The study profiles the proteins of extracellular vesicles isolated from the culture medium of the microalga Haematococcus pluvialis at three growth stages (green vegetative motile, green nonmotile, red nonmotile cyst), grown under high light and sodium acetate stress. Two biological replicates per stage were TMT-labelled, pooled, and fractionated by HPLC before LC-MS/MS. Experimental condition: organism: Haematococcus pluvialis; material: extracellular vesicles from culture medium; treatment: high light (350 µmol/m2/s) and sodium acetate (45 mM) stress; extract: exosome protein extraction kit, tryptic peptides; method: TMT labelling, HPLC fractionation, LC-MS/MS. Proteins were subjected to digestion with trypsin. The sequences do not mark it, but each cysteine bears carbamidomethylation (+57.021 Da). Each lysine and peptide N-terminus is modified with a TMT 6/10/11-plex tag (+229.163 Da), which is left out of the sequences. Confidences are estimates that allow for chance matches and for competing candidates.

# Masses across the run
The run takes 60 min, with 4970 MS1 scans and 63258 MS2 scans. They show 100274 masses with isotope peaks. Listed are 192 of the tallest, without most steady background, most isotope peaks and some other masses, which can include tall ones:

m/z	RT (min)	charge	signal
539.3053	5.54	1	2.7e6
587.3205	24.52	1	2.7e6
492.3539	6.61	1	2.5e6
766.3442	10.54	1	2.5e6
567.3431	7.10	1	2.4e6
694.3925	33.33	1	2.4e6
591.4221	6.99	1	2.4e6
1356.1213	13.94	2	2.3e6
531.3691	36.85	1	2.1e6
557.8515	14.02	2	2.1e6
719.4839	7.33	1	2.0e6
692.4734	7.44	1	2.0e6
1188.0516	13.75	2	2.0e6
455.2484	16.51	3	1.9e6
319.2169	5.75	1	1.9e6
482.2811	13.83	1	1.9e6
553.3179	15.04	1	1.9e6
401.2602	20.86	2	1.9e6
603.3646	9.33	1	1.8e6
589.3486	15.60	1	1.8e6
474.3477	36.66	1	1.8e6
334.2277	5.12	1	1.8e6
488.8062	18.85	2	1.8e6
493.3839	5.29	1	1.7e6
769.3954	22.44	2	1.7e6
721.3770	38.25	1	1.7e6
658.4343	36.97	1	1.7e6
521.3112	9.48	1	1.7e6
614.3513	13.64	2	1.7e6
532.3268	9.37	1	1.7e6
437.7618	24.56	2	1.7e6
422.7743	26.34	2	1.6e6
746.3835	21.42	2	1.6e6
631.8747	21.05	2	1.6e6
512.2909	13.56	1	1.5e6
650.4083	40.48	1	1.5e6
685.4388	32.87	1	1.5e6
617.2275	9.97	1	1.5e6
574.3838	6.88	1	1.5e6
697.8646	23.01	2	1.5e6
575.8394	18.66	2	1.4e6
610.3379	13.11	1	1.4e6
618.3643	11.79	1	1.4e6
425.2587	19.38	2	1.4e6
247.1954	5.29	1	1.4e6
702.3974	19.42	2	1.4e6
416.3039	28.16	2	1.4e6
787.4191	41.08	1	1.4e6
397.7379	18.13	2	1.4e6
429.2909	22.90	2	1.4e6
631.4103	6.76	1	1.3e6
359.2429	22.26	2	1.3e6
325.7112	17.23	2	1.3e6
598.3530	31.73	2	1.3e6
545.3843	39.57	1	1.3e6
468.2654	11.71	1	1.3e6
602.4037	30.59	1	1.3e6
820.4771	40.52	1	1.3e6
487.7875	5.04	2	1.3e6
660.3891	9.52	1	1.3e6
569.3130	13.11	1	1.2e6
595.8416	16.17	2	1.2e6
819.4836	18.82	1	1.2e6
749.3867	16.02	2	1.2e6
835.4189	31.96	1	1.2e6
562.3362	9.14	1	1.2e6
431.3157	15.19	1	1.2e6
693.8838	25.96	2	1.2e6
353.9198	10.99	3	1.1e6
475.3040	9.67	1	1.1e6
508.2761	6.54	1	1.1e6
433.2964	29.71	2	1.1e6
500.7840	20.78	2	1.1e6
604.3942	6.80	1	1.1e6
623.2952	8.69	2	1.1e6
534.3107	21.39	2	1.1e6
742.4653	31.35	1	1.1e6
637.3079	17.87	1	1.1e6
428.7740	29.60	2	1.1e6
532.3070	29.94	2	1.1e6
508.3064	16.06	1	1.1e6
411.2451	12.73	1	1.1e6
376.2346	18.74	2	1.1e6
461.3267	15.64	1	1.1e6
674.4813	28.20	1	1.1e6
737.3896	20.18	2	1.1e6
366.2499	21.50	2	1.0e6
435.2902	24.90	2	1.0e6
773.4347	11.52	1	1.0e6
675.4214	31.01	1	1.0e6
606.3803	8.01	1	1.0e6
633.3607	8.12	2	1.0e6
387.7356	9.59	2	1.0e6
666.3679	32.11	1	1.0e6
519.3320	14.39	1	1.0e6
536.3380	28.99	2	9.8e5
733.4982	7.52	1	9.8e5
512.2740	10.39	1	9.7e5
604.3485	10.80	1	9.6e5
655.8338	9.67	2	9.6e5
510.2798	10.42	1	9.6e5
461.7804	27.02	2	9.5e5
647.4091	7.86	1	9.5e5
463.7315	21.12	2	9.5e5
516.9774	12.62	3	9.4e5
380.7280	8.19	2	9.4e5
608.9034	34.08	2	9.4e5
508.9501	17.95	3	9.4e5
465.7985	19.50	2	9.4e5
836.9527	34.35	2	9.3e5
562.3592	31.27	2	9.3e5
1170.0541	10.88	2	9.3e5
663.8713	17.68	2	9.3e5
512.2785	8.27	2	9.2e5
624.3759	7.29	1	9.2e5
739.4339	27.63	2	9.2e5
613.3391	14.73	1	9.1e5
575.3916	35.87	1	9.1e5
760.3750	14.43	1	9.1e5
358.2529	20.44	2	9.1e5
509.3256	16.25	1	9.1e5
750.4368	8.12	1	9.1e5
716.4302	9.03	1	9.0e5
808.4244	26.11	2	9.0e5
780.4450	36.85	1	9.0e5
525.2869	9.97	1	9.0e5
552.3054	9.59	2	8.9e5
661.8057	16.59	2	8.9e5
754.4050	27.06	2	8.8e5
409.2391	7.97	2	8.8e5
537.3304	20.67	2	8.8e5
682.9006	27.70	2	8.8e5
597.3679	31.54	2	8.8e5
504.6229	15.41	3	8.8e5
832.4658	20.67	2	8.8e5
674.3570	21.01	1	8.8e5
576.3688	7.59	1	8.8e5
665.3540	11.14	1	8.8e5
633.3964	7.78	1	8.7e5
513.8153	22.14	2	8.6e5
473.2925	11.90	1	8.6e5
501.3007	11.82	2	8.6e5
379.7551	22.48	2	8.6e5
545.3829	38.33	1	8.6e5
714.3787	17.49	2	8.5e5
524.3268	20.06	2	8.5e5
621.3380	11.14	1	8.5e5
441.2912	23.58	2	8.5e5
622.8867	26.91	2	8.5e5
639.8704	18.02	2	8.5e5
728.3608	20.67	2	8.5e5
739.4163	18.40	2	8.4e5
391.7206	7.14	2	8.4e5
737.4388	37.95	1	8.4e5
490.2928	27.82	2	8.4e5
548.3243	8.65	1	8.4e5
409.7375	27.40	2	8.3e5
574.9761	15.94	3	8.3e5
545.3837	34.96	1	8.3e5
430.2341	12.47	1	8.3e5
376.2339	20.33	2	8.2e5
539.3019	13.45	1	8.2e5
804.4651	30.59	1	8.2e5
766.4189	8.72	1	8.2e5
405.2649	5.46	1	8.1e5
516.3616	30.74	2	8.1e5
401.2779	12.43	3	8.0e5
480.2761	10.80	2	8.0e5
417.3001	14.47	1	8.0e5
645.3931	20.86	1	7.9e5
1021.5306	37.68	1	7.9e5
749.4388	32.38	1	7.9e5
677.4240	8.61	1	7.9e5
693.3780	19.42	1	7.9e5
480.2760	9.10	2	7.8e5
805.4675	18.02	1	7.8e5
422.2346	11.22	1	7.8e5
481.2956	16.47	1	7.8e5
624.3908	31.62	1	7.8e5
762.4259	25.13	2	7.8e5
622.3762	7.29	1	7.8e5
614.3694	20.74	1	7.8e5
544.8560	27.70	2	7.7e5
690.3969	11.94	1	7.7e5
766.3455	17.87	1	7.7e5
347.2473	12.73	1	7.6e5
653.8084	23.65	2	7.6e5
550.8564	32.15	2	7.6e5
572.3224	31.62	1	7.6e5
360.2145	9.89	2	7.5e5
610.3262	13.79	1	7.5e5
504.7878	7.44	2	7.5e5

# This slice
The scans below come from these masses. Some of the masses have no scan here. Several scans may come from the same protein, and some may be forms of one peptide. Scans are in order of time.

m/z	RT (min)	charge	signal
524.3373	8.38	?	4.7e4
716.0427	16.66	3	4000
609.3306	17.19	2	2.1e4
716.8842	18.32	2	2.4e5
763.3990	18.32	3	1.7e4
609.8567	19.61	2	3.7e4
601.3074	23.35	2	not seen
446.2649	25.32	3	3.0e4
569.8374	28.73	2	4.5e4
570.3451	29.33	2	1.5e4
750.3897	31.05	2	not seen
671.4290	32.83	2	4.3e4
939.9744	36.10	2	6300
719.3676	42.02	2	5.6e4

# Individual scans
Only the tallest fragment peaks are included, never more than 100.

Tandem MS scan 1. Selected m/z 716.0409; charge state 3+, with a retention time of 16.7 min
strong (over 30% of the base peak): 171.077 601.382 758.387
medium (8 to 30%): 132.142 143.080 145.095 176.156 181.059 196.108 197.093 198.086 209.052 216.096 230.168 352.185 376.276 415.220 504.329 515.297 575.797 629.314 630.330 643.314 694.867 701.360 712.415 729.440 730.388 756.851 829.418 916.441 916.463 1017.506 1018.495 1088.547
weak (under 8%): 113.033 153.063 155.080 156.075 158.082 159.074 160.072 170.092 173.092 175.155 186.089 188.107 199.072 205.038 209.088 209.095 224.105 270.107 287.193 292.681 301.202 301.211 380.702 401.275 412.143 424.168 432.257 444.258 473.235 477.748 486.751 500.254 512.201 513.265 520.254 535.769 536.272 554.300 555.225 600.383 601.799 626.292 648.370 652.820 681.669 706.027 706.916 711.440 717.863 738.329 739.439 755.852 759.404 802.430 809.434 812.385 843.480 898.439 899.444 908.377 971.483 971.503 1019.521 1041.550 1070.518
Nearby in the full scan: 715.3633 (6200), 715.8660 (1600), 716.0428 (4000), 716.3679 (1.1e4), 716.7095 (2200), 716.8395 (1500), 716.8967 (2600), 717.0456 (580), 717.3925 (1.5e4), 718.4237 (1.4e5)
What each peak is:
mz,ion
198.086,internal GAS-H2O
216.096,internal GAS
230.168,cleaved tag
292.681,y3-NH3++
301.202,y3++
301.211,b1
376.276,y1
504.329,y2
515.297,b3
601.382,y3
630.330,b4
694.867,y11++
701.360,b5
712.415,y4-NH3
729.440,y4
730.388,a6
758.387,b6
829.418,b7
843.480,y5
898.439,b8-H2O
916.463,b8
1017.506,b9
1041.550,y7-NH3
1070.518,b10-H2O
1088.547,b10
Candidates, best first:
1. AVDDAGASTANTNQPQK 0.99
Protein: ABC transporter F family member 4 (HaLaN_25681, A0A699ZXJ6, Haematococcus lacustris)

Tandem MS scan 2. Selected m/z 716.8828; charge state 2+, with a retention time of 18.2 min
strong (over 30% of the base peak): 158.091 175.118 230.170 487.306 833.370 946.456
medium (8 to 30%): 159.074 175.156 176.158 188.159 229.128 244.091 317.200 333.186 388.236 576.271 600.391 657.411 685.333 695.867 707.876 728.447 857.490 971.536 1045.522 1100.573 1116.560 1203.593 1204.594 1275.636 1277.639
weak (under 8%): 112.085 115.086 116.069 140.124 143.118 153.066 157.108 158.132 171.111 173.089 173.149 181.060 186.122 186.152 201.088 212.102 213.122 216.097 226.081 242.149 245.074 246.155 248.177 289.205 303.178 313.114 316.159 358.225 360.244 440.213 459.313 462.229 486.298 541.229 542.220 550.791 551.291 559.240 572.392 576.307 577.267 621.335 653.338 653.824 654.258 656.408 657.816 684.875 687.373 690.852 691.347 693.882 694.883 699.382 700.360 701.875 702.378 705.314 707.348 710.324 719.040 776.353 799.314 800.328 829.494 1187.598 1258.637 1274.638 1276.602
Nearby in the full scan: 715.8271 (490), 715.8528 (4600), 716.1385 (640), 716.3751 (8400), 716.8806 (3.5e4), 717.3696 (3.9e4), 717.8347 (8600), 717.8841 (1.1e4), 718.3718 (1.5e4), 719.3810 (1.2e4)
What each peak is:
mz,ion
112.085,immonium R-NH3
143.118,internal AV-CO
157.108,y1-H2O
158.091,y1-NH3
159.074,internal SA
171.111,internal AV
175.118,y1
201.088,internal AE
216.097,internal EN-CO
226.081,internal EN-H2O
229.128,y2-NH3
230.170,cleaved tag
242.149,internal LGA
244.091,internal EN
246.155,y2
289.205,a1
316.159,y3-NH3
317.200,b1
333.186,y3
360.244,a2
388.236,b2
459.313,a3
462.229,y4
487.306,b3
559.240,y5-NH3
572.392,a4
576.271,y5
600.391,b4
657.411,b5
705.314,y6
707.876,p-H2O++
728.447,b6
776.353,y7
829.494,a7
833.370,y8
857.490,b7
946.456,y9
971.536,b8
1045.522,y10
1100.573,b9
1116.560,y11
1187.598,b10
1258.637,b11
Candidates, best first:
1. SAVLGAENESAR 0.99
Protein: Major facilitator superfamily (MFS) profile domain-containing protein (HaLaN_20031, A0A699ZJT1, Haematococcus lacustris)

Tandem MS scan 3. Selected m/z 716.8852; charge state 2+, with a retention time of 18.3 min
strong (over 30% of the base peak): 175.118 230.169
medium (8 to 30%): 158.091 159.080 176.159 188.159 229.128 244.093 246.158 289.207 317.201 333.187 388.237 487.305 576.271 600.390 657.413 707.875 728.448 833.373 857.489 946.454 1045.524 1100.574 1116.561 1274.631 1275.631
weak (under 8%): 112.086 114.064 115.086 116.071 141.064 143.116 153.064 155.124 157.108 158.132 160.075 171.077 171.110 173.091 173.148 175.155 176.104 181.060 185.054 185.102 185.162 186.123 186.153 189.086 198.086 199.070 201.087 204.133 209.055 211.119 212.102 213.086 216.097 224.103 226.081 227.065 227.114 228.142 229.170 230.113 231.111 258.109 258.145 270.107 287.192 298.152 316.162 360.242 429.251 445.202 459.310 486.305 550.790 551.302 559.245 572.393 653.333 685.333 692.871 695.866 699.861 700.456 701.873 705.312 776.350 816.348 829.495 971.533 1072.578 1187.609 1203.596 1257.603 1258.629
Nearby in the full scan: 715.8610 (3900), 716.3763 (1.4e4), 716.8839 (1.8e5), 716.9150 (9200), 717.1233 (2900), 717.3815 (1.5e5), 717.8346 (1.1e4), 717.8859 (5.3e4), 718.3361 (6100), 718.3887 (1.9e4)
The same precursor as scan 2 and at about the same time. The peaks in common include that scan's y3, y5, y6, y7, y8, y9, y10 and y11.
What each peak is:
mz,ion
112.086,immonium R-NH3
143.116,internal AV-CO
157.108,y1-H2O
158.091,y1-NH3
171.110,internal AV
173.091,internal AE-CO
175.118,y1
201.087,internal AE
216.097,internal EN-CO
226.081,internal EN-H2O
228.142,y2-H2O
229.128,y2-NH3
230.169,cleaved tag
244.093,internal EN
246.158,y2
258.109,internal GAE
289.207,a1
316.162,y3-NH3
317.201,b1
333.187,y3
360.242,a2
388.237,b2
445.202,y4-NH3
459.310,a3
487.305,b3
559.245,y5-NH3
572.393,a4
576.271,y5
600.390,b4
657.413,b5
700.456,a6
705.312,y6
707.875,p-H2O++
728.448,b6
776.350,y7
816.348,y8-NH3
829.495,a7
833.373,y8
857.489,b7
946.454,y9
971.533,b8
1045.524,y10
1072.578,a9
1100.574,b9
1116.561,y11
1187.609,b10
Candidates, best first:
1. SAVLGAENESAR 0.99
Protein: Major facilitator superfamily (MFS) profile domain-containing protein (HaLaN_20031, A0A699ZJT1, Haematococcus lacustris)

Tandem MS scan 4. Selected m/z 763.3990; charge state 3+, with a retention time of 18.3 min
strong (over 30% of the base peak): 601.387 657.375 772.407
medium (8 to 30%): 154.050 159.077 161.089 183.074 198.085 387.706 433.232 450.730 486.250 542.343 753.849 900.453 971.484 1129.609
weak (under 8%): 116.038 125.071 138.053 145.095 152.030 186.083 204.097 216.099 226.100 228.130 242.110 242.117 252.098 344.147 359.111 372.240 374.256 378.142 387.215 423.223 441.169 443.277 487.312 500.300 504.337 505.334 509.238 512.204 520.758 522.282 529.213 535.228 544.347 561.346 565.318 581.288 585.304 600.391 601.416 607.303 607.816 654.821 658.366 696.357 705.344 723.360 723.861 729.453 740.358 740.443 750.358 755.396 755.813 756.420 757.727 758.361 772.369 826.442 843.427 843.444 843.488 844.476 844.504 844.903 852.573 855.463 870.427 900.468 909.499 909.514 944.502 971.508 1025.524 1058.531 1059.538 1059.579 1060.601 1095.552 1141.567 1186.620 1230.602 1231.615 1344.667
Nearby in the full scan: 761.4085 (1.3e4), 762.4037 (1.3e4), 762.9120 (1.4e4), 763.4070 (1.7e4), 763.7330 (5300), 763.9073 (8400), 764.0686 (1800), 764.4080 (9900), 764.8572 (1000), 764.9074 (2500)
Compared with scan 1, the neutral mass is about 142.07 Da heavier. The peaks in common include that scan's y2, y3, y4 and y5. Moved by the same mass: scan 1's b1 to 443.277 (b3 here), b3 to 657.375 (b5 here), b4 to 772.407 (b6 here), b5 to 843.444 (b7 here), b6 to 900.468 (b8 here).
What each peak is:
mz,ion
198.085,internal GAS-H2O
216.099,internal GAS
372.240,b2
443.277,b3
487.312,y2-NH3
504.337,y2
542.343,b4
565.318,y8++
601.387,y3
657.375,b5
729.453,y4
757.727,p-NH3+++
772.407,b6
843.444,b7
843.488,y5
900.468,b8
971.508,b9
1058.531,b10
1059.538,b10 13C
1129.609,y8
1141.567,b11-H2O
1230.602,b12
1231.615,b12 13C
1344.667,b13
Candidates, best first:
1. AAAVDDAGASTANTNQPQK 0.99
Protein: ABC transporter F family member 4 (HaLaN_25681, A0A699ZXJ6, Haematococcus lacustris)

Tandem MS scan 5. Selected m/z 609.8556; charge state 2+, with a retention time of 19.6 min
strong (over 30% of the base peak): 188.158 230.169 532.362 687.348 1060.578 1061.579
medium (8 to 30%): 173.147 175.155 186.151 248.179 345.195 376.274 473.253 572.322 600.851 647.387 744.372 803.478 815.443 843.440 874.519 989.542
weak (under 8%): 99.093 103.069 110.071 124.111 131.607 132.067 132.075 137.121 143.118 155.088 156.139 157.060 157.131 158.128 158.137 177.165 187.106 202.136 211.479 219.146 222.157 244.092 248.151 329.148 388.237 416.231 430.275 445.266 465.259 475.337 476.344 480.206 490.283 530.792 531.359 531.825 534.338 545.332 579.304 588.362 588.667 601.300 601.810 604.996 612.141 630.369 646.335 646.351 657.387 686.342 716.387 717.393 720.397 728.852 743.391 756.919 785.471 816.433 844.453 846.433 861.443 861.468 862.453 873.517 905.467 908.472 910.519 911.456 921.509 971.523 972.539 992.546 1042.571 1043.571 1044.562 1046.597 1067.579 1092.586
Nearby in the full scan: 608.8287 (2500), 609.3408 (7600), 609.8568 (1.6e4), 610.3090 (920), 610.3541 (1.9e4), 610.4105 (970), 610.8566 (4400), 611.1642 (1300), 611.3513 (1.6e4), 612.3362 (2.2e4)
What each peak is:
mz,ion
230.169,cleaved tag
345.195,b1
376.274,y1
388.237,a2
416.231,b2
473.253,b3
475.337,y2
532.362,y3
572.322,b4
600.851,p-H2O++
630.369,y4-NH3
647.387,y4
687.348,b5
744.372,b6
785.471,y6-H2O
803.478,y6
815.443,a7
843.440,b7
874.519,y7
Candidates, best first:
1. DAGVDGVK 0.99
Protein: Uncharacterized protein (HaLaN_08226, A0A699YRP2, Haematococcus lacustris)

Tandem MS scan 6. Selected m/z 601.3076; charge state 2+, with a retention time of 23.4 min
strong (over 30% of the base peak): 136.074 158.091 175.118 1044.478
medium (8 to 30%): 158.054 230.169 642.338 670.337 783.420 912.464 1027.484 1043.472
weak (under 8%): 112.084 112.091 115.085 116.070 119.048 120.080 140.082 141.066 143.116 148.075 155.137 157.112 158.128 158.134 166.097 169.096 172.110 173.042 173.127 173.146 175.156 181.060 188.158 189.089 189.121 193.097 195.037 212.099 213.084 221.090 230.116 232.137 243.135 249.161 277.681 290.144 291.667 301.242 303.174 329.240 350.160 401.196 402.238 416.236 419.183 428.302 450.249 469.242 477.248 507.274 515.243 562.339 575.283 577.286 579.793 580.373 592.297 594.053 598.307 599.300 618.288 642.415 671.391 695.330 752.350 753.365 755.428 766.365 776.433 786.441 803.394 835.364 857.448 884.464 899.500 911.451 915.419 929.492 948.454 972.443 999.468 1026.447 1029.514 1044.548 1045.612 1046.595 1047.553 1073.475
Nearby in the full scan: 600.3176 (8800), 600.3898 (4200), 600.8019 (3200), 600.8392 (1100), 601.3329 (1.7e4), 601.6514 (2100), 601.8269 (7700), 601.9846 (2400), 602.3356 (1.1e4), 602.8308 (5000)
What each peak is:
mz,ion
136.074,immonium Y
158.091,y1-NH3
175.118,y1
193.097,internal YG-CO
221.090,internal YG
230.169,cleaved tag
243.135,internal LE
290.144,y2
419.183,y3
450.249,b2
507.274,b3
515.243,y4-NH3
592.297,p-H2O++
642.338,a4
670.337,b4
695.330,y5
752.350,y6
755.428,a5
783.420,b5
884.464,a6
912.464,b6
915.419,y7
1027.484,b7
Candidates, best first:
1. GYGYLEDR 0.99
Protein: Glutamine synthetase (HaLaN_25395, A0A699ZW26, Haematococcus lacustris)

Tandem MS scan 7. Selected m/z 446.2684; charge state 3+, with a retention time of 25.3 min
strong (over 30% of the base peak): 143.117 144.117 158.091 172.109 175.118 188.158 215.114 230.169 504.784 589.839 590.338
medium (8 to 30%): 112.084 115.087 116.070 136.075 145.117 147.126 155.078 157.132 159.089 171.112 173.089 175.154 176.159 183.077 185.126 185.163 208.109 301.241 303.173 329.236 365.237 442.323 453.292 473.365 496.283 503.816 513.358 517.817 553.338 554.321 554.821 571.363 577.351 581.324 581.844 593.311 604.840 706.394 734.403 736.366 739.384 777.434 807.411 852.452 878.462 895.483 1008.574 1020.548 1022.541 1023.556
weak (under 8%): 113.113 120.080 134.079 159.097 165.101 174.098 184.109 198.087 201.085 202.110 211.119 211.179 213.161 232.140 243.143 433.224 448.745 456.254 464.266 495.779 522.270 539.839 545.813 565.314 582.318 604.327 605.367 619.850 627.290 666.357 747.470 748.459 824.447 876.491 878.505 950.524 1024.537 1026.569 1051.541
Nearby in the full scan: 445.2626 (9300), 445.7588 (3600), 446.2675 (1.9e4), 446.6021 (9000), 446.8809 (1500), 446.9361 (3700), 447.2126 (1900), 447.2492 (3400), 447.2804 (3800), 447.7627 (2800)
What each peak is: none
Candidates, best first: no confident match

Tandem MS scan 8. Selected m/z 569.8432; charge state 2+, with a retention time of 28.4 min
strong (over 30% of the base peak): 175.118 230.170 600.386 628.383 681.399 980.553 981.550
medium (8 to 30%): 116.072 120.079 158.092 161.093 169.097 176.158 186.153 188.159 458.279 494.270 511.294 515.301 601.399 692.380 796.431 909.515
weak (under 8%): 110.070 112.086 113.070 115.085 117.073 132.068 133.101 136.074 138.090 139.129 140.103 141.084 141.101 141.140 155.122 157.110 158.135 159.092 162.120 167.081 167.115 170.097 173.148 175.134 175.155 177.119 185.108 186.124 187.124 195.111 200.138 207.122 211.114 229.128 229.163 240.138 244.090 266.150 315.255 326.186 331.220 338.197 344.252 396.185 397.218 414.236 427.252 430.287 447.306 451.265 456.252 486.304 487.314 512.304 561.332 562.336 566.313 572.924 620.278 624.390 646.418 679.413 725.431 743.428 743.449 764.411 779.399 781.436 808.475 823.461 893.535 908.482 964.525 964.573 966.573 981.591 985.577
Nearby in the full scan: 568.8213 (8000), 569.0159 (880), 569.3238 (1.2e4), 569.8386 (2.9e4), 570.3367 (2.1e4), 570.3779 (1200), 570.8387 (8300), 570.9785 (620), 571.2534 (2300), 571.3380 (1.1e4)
What each peak is:
mz,ion
112.086,immonium R-NH3
141.101,internal PA-CO
158.092,y1-NH3
167.115,internal PP-CO
169.097,internal PA
175.118,y1
195.111,internal PP
229.128,y2-NH3
230.170,cleaved tag
266.150,internal PPA
315.255,a1
397.218,y4-NH3
414.236,y4
430.287,a2
458.279,b2
487.314,a3
494.270,y5-NH3
511.294,y5
515.301,b3
561.332,p-NH3++
600.386,a4
624.390,y6
628.383,b4
681.399,y7
725.431,b5
779.399,y8-NH3
796.431,y8
893.535,b7
964.573,b8
Candidates, best first:
1. LDGIPPAAR 0.95
Protein: Heat shock 70kDa protein (HaLaN_12304, A0A699ZA23, Haematococcus lacustris)

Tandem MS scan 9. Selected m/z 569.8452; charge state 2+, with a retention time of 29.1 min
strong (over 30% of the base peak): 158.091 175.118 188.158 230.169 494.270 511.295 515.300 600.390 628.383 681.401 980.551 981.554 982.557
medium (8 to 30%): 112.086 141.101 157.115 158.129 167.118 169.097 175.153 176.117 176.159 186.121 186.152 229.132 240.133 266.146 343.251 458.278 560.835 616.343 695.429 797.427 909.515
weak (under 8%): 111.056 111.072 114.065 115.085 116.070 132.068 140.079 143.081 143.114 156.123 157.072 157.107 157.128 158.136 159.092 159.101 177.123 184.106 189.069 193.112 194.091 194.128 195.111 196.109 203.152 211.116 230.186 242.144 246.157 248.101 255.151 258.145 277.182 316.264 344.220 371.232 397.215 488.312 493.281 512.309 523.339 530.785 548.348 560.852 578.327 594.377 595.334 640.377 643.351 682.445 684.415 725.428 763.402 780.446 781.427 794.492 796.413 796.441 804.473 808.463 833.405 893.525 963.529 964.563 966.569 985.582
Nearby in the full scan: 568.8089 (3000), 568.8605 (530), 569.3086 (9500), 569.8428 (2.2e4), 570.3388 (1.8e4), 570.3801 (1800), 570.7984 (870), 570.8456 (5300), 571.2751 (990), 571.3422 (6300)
The same precursor as scan 8. Shared peaks include scan 8's b2, b3, b4, b7, b8, y1, y5 and y7.
What each peak is:
mz,ion
112.086,immonium R-NH3
157.107,y1-H2O
158.091,y1-NH3
159.092,y1-NH3 13C
175.118,y1
230.169,cleaved tag
240.133,internal PAA
246.157,y2
343.251,b1
397.215,y4-NH3
458.278,b2
494.270,y5-NH3
511.295,y5
515.300,b3
560.835,p-H2O++
600.390,a4
628.383,b4
681.401,y7
804.473,b6-H2O
893.525,b7
964.563,b8
Candidates, best first:
1. LDGIPPAAR 0.90
Protein: Heat shock 70kDa protein (HaLaN_12304, A0A699ZA23, Haematococcus lacustris)

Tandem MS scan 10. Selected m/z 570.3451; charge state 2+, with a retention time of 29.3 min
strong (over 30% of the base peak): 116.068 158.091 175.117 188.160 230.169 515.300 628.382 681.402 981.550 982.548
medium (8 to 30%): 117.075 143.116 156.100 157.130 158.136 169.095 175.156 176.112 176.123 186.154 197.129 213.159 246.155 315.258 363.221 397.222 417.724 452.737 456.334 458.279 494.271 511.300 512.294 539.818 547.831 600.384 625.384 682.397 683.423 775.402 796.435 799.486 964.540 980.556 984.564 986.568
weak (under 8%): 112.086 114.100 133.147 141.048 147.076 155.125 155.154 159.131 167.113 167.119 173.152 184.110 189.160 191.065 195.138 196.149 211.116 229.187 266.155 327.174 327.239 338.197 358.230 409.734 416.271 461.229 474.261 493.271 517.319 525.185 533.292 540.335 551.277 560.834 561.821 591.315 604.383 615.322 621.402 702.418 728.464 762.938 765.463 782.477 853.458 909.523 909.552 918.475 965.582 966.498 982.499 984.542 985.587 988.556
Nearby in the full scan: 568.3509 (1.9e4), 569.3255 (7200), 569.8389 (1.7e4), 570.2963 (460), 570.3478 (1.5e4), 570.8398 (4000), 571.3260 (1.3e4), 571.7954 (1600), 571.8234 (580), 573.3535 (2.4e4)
What each peak is:
mz,ion
112.086,immonium R-NH3
158.091,y1-NH3
175.117,y1
230.169,cleaved tag
246.155,y2
315.258,a1
397.222,y4-NH3
458.279,b2
494.271,y5-NH3
511.300,y5
515.300,b3
560.834,p-H2O++
628.382,b4
681.402,y7
796.435,y8
Candidates, best first:
1. LDGIPPAAR with an M+1 precursor 0.99
Protein: Heat shock 70kDa protein (HaLaN_12304, A0A699ZA23, Haematococcus lacustris)

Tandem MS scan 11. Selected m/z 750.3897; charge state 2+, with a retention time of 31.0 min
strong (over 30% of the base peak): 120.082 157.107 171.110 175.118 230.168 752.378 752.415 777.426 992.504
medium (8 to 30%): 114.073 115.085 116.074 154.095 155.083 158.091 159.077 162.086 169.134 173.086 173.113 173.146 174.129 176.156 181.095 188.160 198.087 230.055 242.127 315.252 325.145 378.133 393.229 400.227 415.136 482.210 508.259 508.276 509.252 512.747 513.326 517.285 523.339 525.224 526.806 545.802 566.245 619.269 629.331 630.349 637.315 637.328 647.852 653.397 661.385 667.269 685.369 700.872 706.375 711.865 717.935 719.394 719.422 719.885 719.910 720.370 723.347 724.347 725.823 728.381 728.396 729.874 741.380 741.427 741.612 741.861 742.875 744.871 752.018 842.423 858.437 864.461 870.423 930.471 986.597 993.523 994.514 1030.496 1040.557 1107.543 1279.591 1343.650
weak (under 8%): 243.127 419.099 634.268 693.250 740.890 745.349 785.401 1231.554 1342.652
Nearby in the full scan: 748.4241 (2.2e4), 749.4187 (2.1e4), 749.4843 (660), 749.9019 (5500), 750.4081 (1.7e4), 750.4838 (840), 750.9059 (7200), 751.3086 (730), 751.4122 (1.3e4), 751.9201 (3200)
What each peak is:
mz,ion
120.082,immonium F
157.107,y1-H2O
158.091,y1-NH3
175.118,y1
230.168,cleaved tag
393.229,b1
508.259,b2
630.349,y6
723.347,b4
741.380,p-H2O++
741.861,p-NH3++
777.426,y7
842.423,a5
864.461,y8
870.423,b5
992.504,y9
1107.543,y10
Candidates, best first:
1. YDQSFPTISGR 0.99
Protein: DNA-directed RNA polymerases I, II, and III subunit RPABC3 (HaLaN_08584, A0A699Z0P1, Haematococcus lacustris)

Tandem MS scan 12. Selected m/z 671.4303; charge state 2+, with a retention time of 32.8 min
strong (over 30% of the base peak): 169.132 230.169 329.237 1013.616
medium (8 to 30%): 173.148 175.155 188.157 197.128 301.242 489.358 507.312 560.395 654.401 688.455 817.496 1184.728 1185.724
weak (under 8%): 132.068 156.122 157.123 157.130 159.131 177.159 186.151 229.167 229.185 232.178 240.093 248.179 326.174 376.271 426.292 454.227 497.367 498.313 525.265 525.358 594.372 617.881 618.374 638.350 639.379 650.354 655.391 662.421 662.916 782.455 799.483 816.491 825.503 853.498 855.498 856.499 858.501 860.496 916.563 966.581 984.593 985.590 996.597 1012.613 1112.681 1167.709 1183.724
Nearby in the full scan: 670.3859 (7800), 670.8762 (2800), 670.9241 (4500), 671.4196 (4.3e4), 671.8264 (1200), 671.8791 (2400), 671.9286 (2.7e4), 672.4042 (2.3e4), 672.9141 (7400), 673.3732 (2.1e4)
What each peak is:
mz,ion
169.132,internal PV-CO
197.128,internal PV
230.169,cleaved tag
301.242,a1
329.237,b1
376.271,y1
426.292,b2
454.227,internal PVEQ
489.358,y2
497.367,a3
507.312,y7++
525.265,internal PVEQA
525.358,b3
560.395,y3
638.350,internal PVEQAL
654.401,b4
662.421,p-H2O++
662.916,p-NH3++
688.455,y4
782.455,b5
799.483,y5-H2O
817.496,y5
825.503,a6
853.498,b6
916.563,y6
966.581,b7
996.597,y7-NH3
1013.616,y7
Candidates, best first:
1. VPVEQALK 0.99
Protein: Heat shock 70kDa protein (HaLaN_12304, A0A699ZA23, Haematococcus lacustris)

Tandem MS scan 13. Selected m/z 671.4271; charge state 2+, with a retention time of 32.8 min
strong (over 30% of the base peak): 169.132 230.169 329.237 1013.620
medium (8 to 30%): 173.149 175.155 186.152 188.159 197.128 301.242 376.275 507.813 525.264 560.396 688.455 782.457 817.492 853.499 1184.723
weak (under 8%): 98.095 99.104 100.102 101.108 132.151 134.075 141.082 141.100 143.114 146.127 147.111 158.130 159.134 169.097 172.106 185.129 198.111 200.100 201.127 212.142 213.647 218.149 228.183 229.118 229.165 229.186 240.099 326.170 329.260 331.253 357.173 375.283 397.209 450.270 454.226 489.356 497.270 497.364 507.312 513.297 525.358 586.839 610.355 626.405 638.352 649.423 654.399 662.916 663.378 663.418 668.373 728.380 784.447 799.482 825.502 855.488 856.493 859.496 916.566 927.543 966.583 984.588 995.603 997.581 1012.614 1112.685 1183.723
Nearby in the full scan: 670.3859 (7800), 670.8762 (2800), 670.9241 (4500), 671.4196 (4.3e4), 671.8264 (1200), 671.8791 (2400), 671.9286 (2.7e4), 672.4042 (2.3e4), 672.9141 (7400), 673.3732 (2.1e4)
The same precursor as scan 12 and at about the same time. Recurring here: that scan's y1, y2, y3, y4, y5, y6, y7 and y7++.
What each peak is:
mz,ion
169.132,internal PV-CO
185.129,internal AL
197.128,internal PV
229.118,internal VE
230.169,cleaved tag
301.242,a1
326.170,internal PVE
329.237,b1
376.275,y1
450.270,y6-NH3++
454.226,internal PVEQ
489.356,y2
497.364,a3
507.312,y7++
507.813,y7++ 13C
525.264,internal PVEQA
525.358,b3
560.396,y3
626.405,a4
638.352,internal PVEQAL
654.399,b4
662.916,p-NH3++
663.418,p-NH3++ 13C
688.455,y4
782.457,b5
799.482,y5-H2O
817.492,y5
825.502,a6
853.499,b6
916.566,y6
966.583,b7
995.603,y7-H2O
1013.620,y7
Candidates, best first:
1. VPVEQALK 0.99
Protein: Heat shock 70kDa protein (HaLaN_12304, A0A699ZA23, Haematococcus lacustris)

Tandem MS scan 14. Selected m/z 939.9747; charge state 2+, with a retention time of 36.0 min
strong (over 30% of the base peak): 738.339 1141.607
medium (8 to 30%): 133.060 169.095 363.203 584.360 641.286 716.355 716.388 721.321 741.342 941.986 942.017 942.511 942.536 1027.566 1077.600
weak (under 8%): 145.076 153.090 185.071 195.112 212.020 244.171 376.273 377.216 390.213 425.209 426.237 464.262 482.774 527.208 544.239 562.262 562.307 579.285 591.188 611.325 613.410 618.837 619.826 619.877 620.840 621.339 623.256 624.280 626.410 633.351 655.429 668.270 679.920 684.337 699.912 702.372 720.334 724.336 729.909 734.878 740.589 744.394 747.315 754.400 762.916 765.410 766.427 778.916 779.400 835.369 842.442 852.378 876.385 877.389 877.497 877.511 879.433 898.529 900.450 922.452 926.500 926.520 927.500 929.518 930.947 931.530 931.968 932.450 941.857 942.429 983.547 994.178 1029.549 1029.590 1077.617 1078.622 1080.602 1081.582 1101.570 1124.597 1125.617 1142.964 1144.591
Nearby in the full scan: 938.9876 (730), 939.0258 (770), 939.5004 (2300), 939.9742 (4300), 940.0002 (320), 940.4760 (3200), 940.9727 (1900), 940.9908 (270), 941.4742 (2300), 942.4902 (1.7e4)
What each peak is:
mz,ion
133.060,y1
363.203,internal PPPA
527.208,y6-NH3
544.239,y6
641.286,y7
716.388,b4
720.334,y8-H2O
738.339,y8
852.378,y9
898.529,a6
926.520,b6
1027.566,b7
1077.617,b8-CH4SO
1078.622,b8-CH4SO 13C
1141.607,b8
Candidates, best first:
1. M[+15.9949]PLEPLTNPPPAADGN 0.85
Protein: Major facilitator superfamily (MFS) profile domain-containing protein (HaLaN_20031, A0A699ZJT1, Haematococcus lacustris)

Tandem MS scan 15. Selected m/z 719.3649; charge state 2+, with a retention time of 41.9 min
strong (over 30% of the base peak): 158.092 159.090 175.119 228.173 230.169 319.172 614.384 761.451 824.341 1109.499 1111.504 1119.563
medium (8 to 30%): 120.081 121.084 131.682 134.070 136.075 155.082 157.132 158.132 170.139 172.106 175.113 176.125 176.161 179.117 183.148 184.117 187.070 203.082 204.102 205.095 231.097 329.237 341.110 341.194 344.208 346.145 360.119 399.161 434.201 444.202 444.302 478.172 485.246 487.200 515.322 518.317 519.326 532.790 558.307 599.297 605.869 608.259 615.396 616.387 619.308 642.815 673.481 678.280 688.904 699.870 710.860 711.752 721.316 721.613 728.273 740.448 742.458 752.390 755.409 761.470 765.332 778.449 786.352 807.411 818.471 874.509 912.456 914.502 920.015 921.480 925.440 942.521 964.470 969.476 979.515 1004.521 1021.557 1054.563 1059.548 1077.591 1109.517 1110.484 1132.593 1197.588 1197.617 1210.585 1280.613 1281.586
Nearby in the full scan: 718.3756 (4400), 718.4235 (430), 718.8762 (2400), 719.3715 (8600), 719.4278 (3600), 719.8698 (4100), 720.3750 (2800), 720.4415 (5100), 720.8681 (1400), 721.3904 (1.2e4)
What each peak is:
mz,ion
120.081,immonium F
158.092,y1-NH3
159.090,immonium W
175.119,y1
230.169,cleaved tag
319.172,y3
329.237,b1
434.201,y4
515.322,b2
614.384,b3
710.860,p-NH3++
761.451,b4
818.471,b5
824.341,y8
1004.521,b7
1109.499,y10
1119.563,b8
Candidates, best first:
1. VWVFGGEDSGR 0.99
Protein: ACB domain-containing protein (HaLaN_30400, A0A6A0AFE3, Haematococcus lacustris)

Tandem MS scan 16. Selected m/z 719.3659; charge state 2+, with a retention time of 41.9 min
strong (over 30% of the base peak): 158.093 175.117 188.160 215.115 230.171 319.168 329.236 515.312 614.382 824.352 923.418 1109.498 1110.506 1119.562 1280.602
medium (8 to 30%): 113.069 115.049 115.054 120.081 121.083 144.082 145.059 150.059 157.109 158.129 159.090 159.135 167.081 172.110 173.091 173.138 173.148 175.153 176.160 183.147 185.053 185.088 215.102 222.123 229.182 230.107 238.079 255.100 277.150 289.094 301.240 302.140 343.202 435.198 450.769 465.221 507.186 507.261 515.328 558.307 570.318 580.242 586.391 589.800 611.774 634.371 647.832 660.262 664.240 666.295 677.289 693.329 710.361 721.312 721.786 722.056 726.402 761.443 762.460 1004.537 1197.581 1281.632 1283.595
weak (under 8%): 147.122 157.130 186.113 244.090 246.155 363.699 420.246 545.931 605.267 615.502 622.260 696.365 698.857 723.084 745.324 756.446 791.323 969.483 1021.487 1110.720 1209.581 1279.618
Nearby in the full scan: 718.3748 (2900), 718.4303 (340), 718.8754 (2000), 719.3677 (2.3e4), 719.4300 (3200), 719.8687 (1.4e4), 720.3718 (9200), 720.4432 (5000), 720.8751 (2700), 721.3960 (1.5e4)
The same precursor as scan 15 and at about the same time. Shared peaks include that scan's b3, b4, b7, b8, y1, y3, y8 and y10.
What each peak is:
mz,ion
115.049,internal GG
120.081,immonium F
145.059,internal SG
157.109,y1-H2O
158.093,y1-NH3
159.090,immonium W
175.117,y1
215.115,y2-NH3
230.171,cleaved tag
244.090,internal GGE
301.240,a1
302.140,y3-NH3
319.168,y3
329.236,b1
515.312,b2
586.391,a3
614.382,b3
660.262,y7-NH3
677.289,y7
710.361,p-H2O++
761.443,b4
824.352,y8
923.418,y9
1004.537,b7
1109.498,y10
1119.562,b8
Candidates, best first:
1. VWVFGGEDSGR 0.99
Protein: ACB domain-containing protein (HaLaN_30400, A0A6A0AFE3, Haematococcus lacustris)

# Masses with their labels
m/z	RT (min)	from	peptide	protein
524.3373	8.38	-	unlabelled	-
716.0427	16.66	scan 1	AVDDAGASTANTNQPQK	ABC transporter F family member 4 (A0A699ZXJ6)
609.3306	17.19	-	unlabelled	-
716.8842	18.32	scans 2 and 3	SAVLGAENESAR	Major facilitator superfamily (MFS) profile domain-containing protein (A0A699ZJT1)
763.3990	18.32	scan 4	AAAVDDAGASTANTNQPQK	ABC transporter F family member 4 (A0A699ZXJ6)
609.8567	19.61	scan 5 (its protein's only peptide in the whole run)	DAGVDGVK	Uncharacterized protein (A0A699YRP2) (rests on one peptide)
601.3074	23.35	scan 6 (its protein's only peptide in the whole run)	GYGYLEDR	Glutamine synthetase (A0A699ZW26) (rests on one peptide)
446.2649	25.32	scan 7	unlabelled	-
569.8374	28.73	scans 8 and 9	LDGIPPAAR	Heat shock 70kDa protein (A0A699ZA23)
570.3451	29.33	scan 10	LDGIPPAAR with an M+1 precursor	Heat shock 70kDa protein (A0A699ZA23)
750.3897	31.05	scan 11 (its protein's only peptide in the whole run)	YDQSFPTISGR	DNA-directed RNA polymerases I, II, and III subunit RPABC3 (A0A699Z0P1) (rests on one peptide)
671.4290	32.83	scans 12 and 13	VPVEQALK	Heat shock 70kDa protein (A0A699ZA23)
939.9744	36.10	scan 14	M[+15.9949]PLEPLTNPPPAADGN	Major facilitator superfamily (MFS) profile domain-containing protein (A0A699ZJT1)
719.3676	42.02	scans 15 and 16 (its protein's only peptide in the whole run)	VWVFGGEDSGR	ACB domain-containing protein (A0A6A0AFE3) (rests on one peptide)

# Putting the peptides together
- Scans 1 and 4: 2 peptides of ABC transporter F family member 4 (HaLaN_25681, A0A699ZXJ6, Haematococcus lacustris). These scans cover residues 120-138 of its 171 residues.
- Scans 2, 3 and 14: 2 peptides of Major facilitator superfamily (MFS) profile domain-containing protein (HaLaN_20031, A0A699ZJT1, Haematococcus lacustris). These scans cover residues 72-87 and 218-229 of its 374 residues.
- Scans 8, 9, 10, 12 and 13: 2 peptides of Heat shock 70kDa protein (HaLaN_12304, A0A699ZA23, Haematococcus lacustris). These scans cover residues 317-324 and 442-450 of its 624 residues.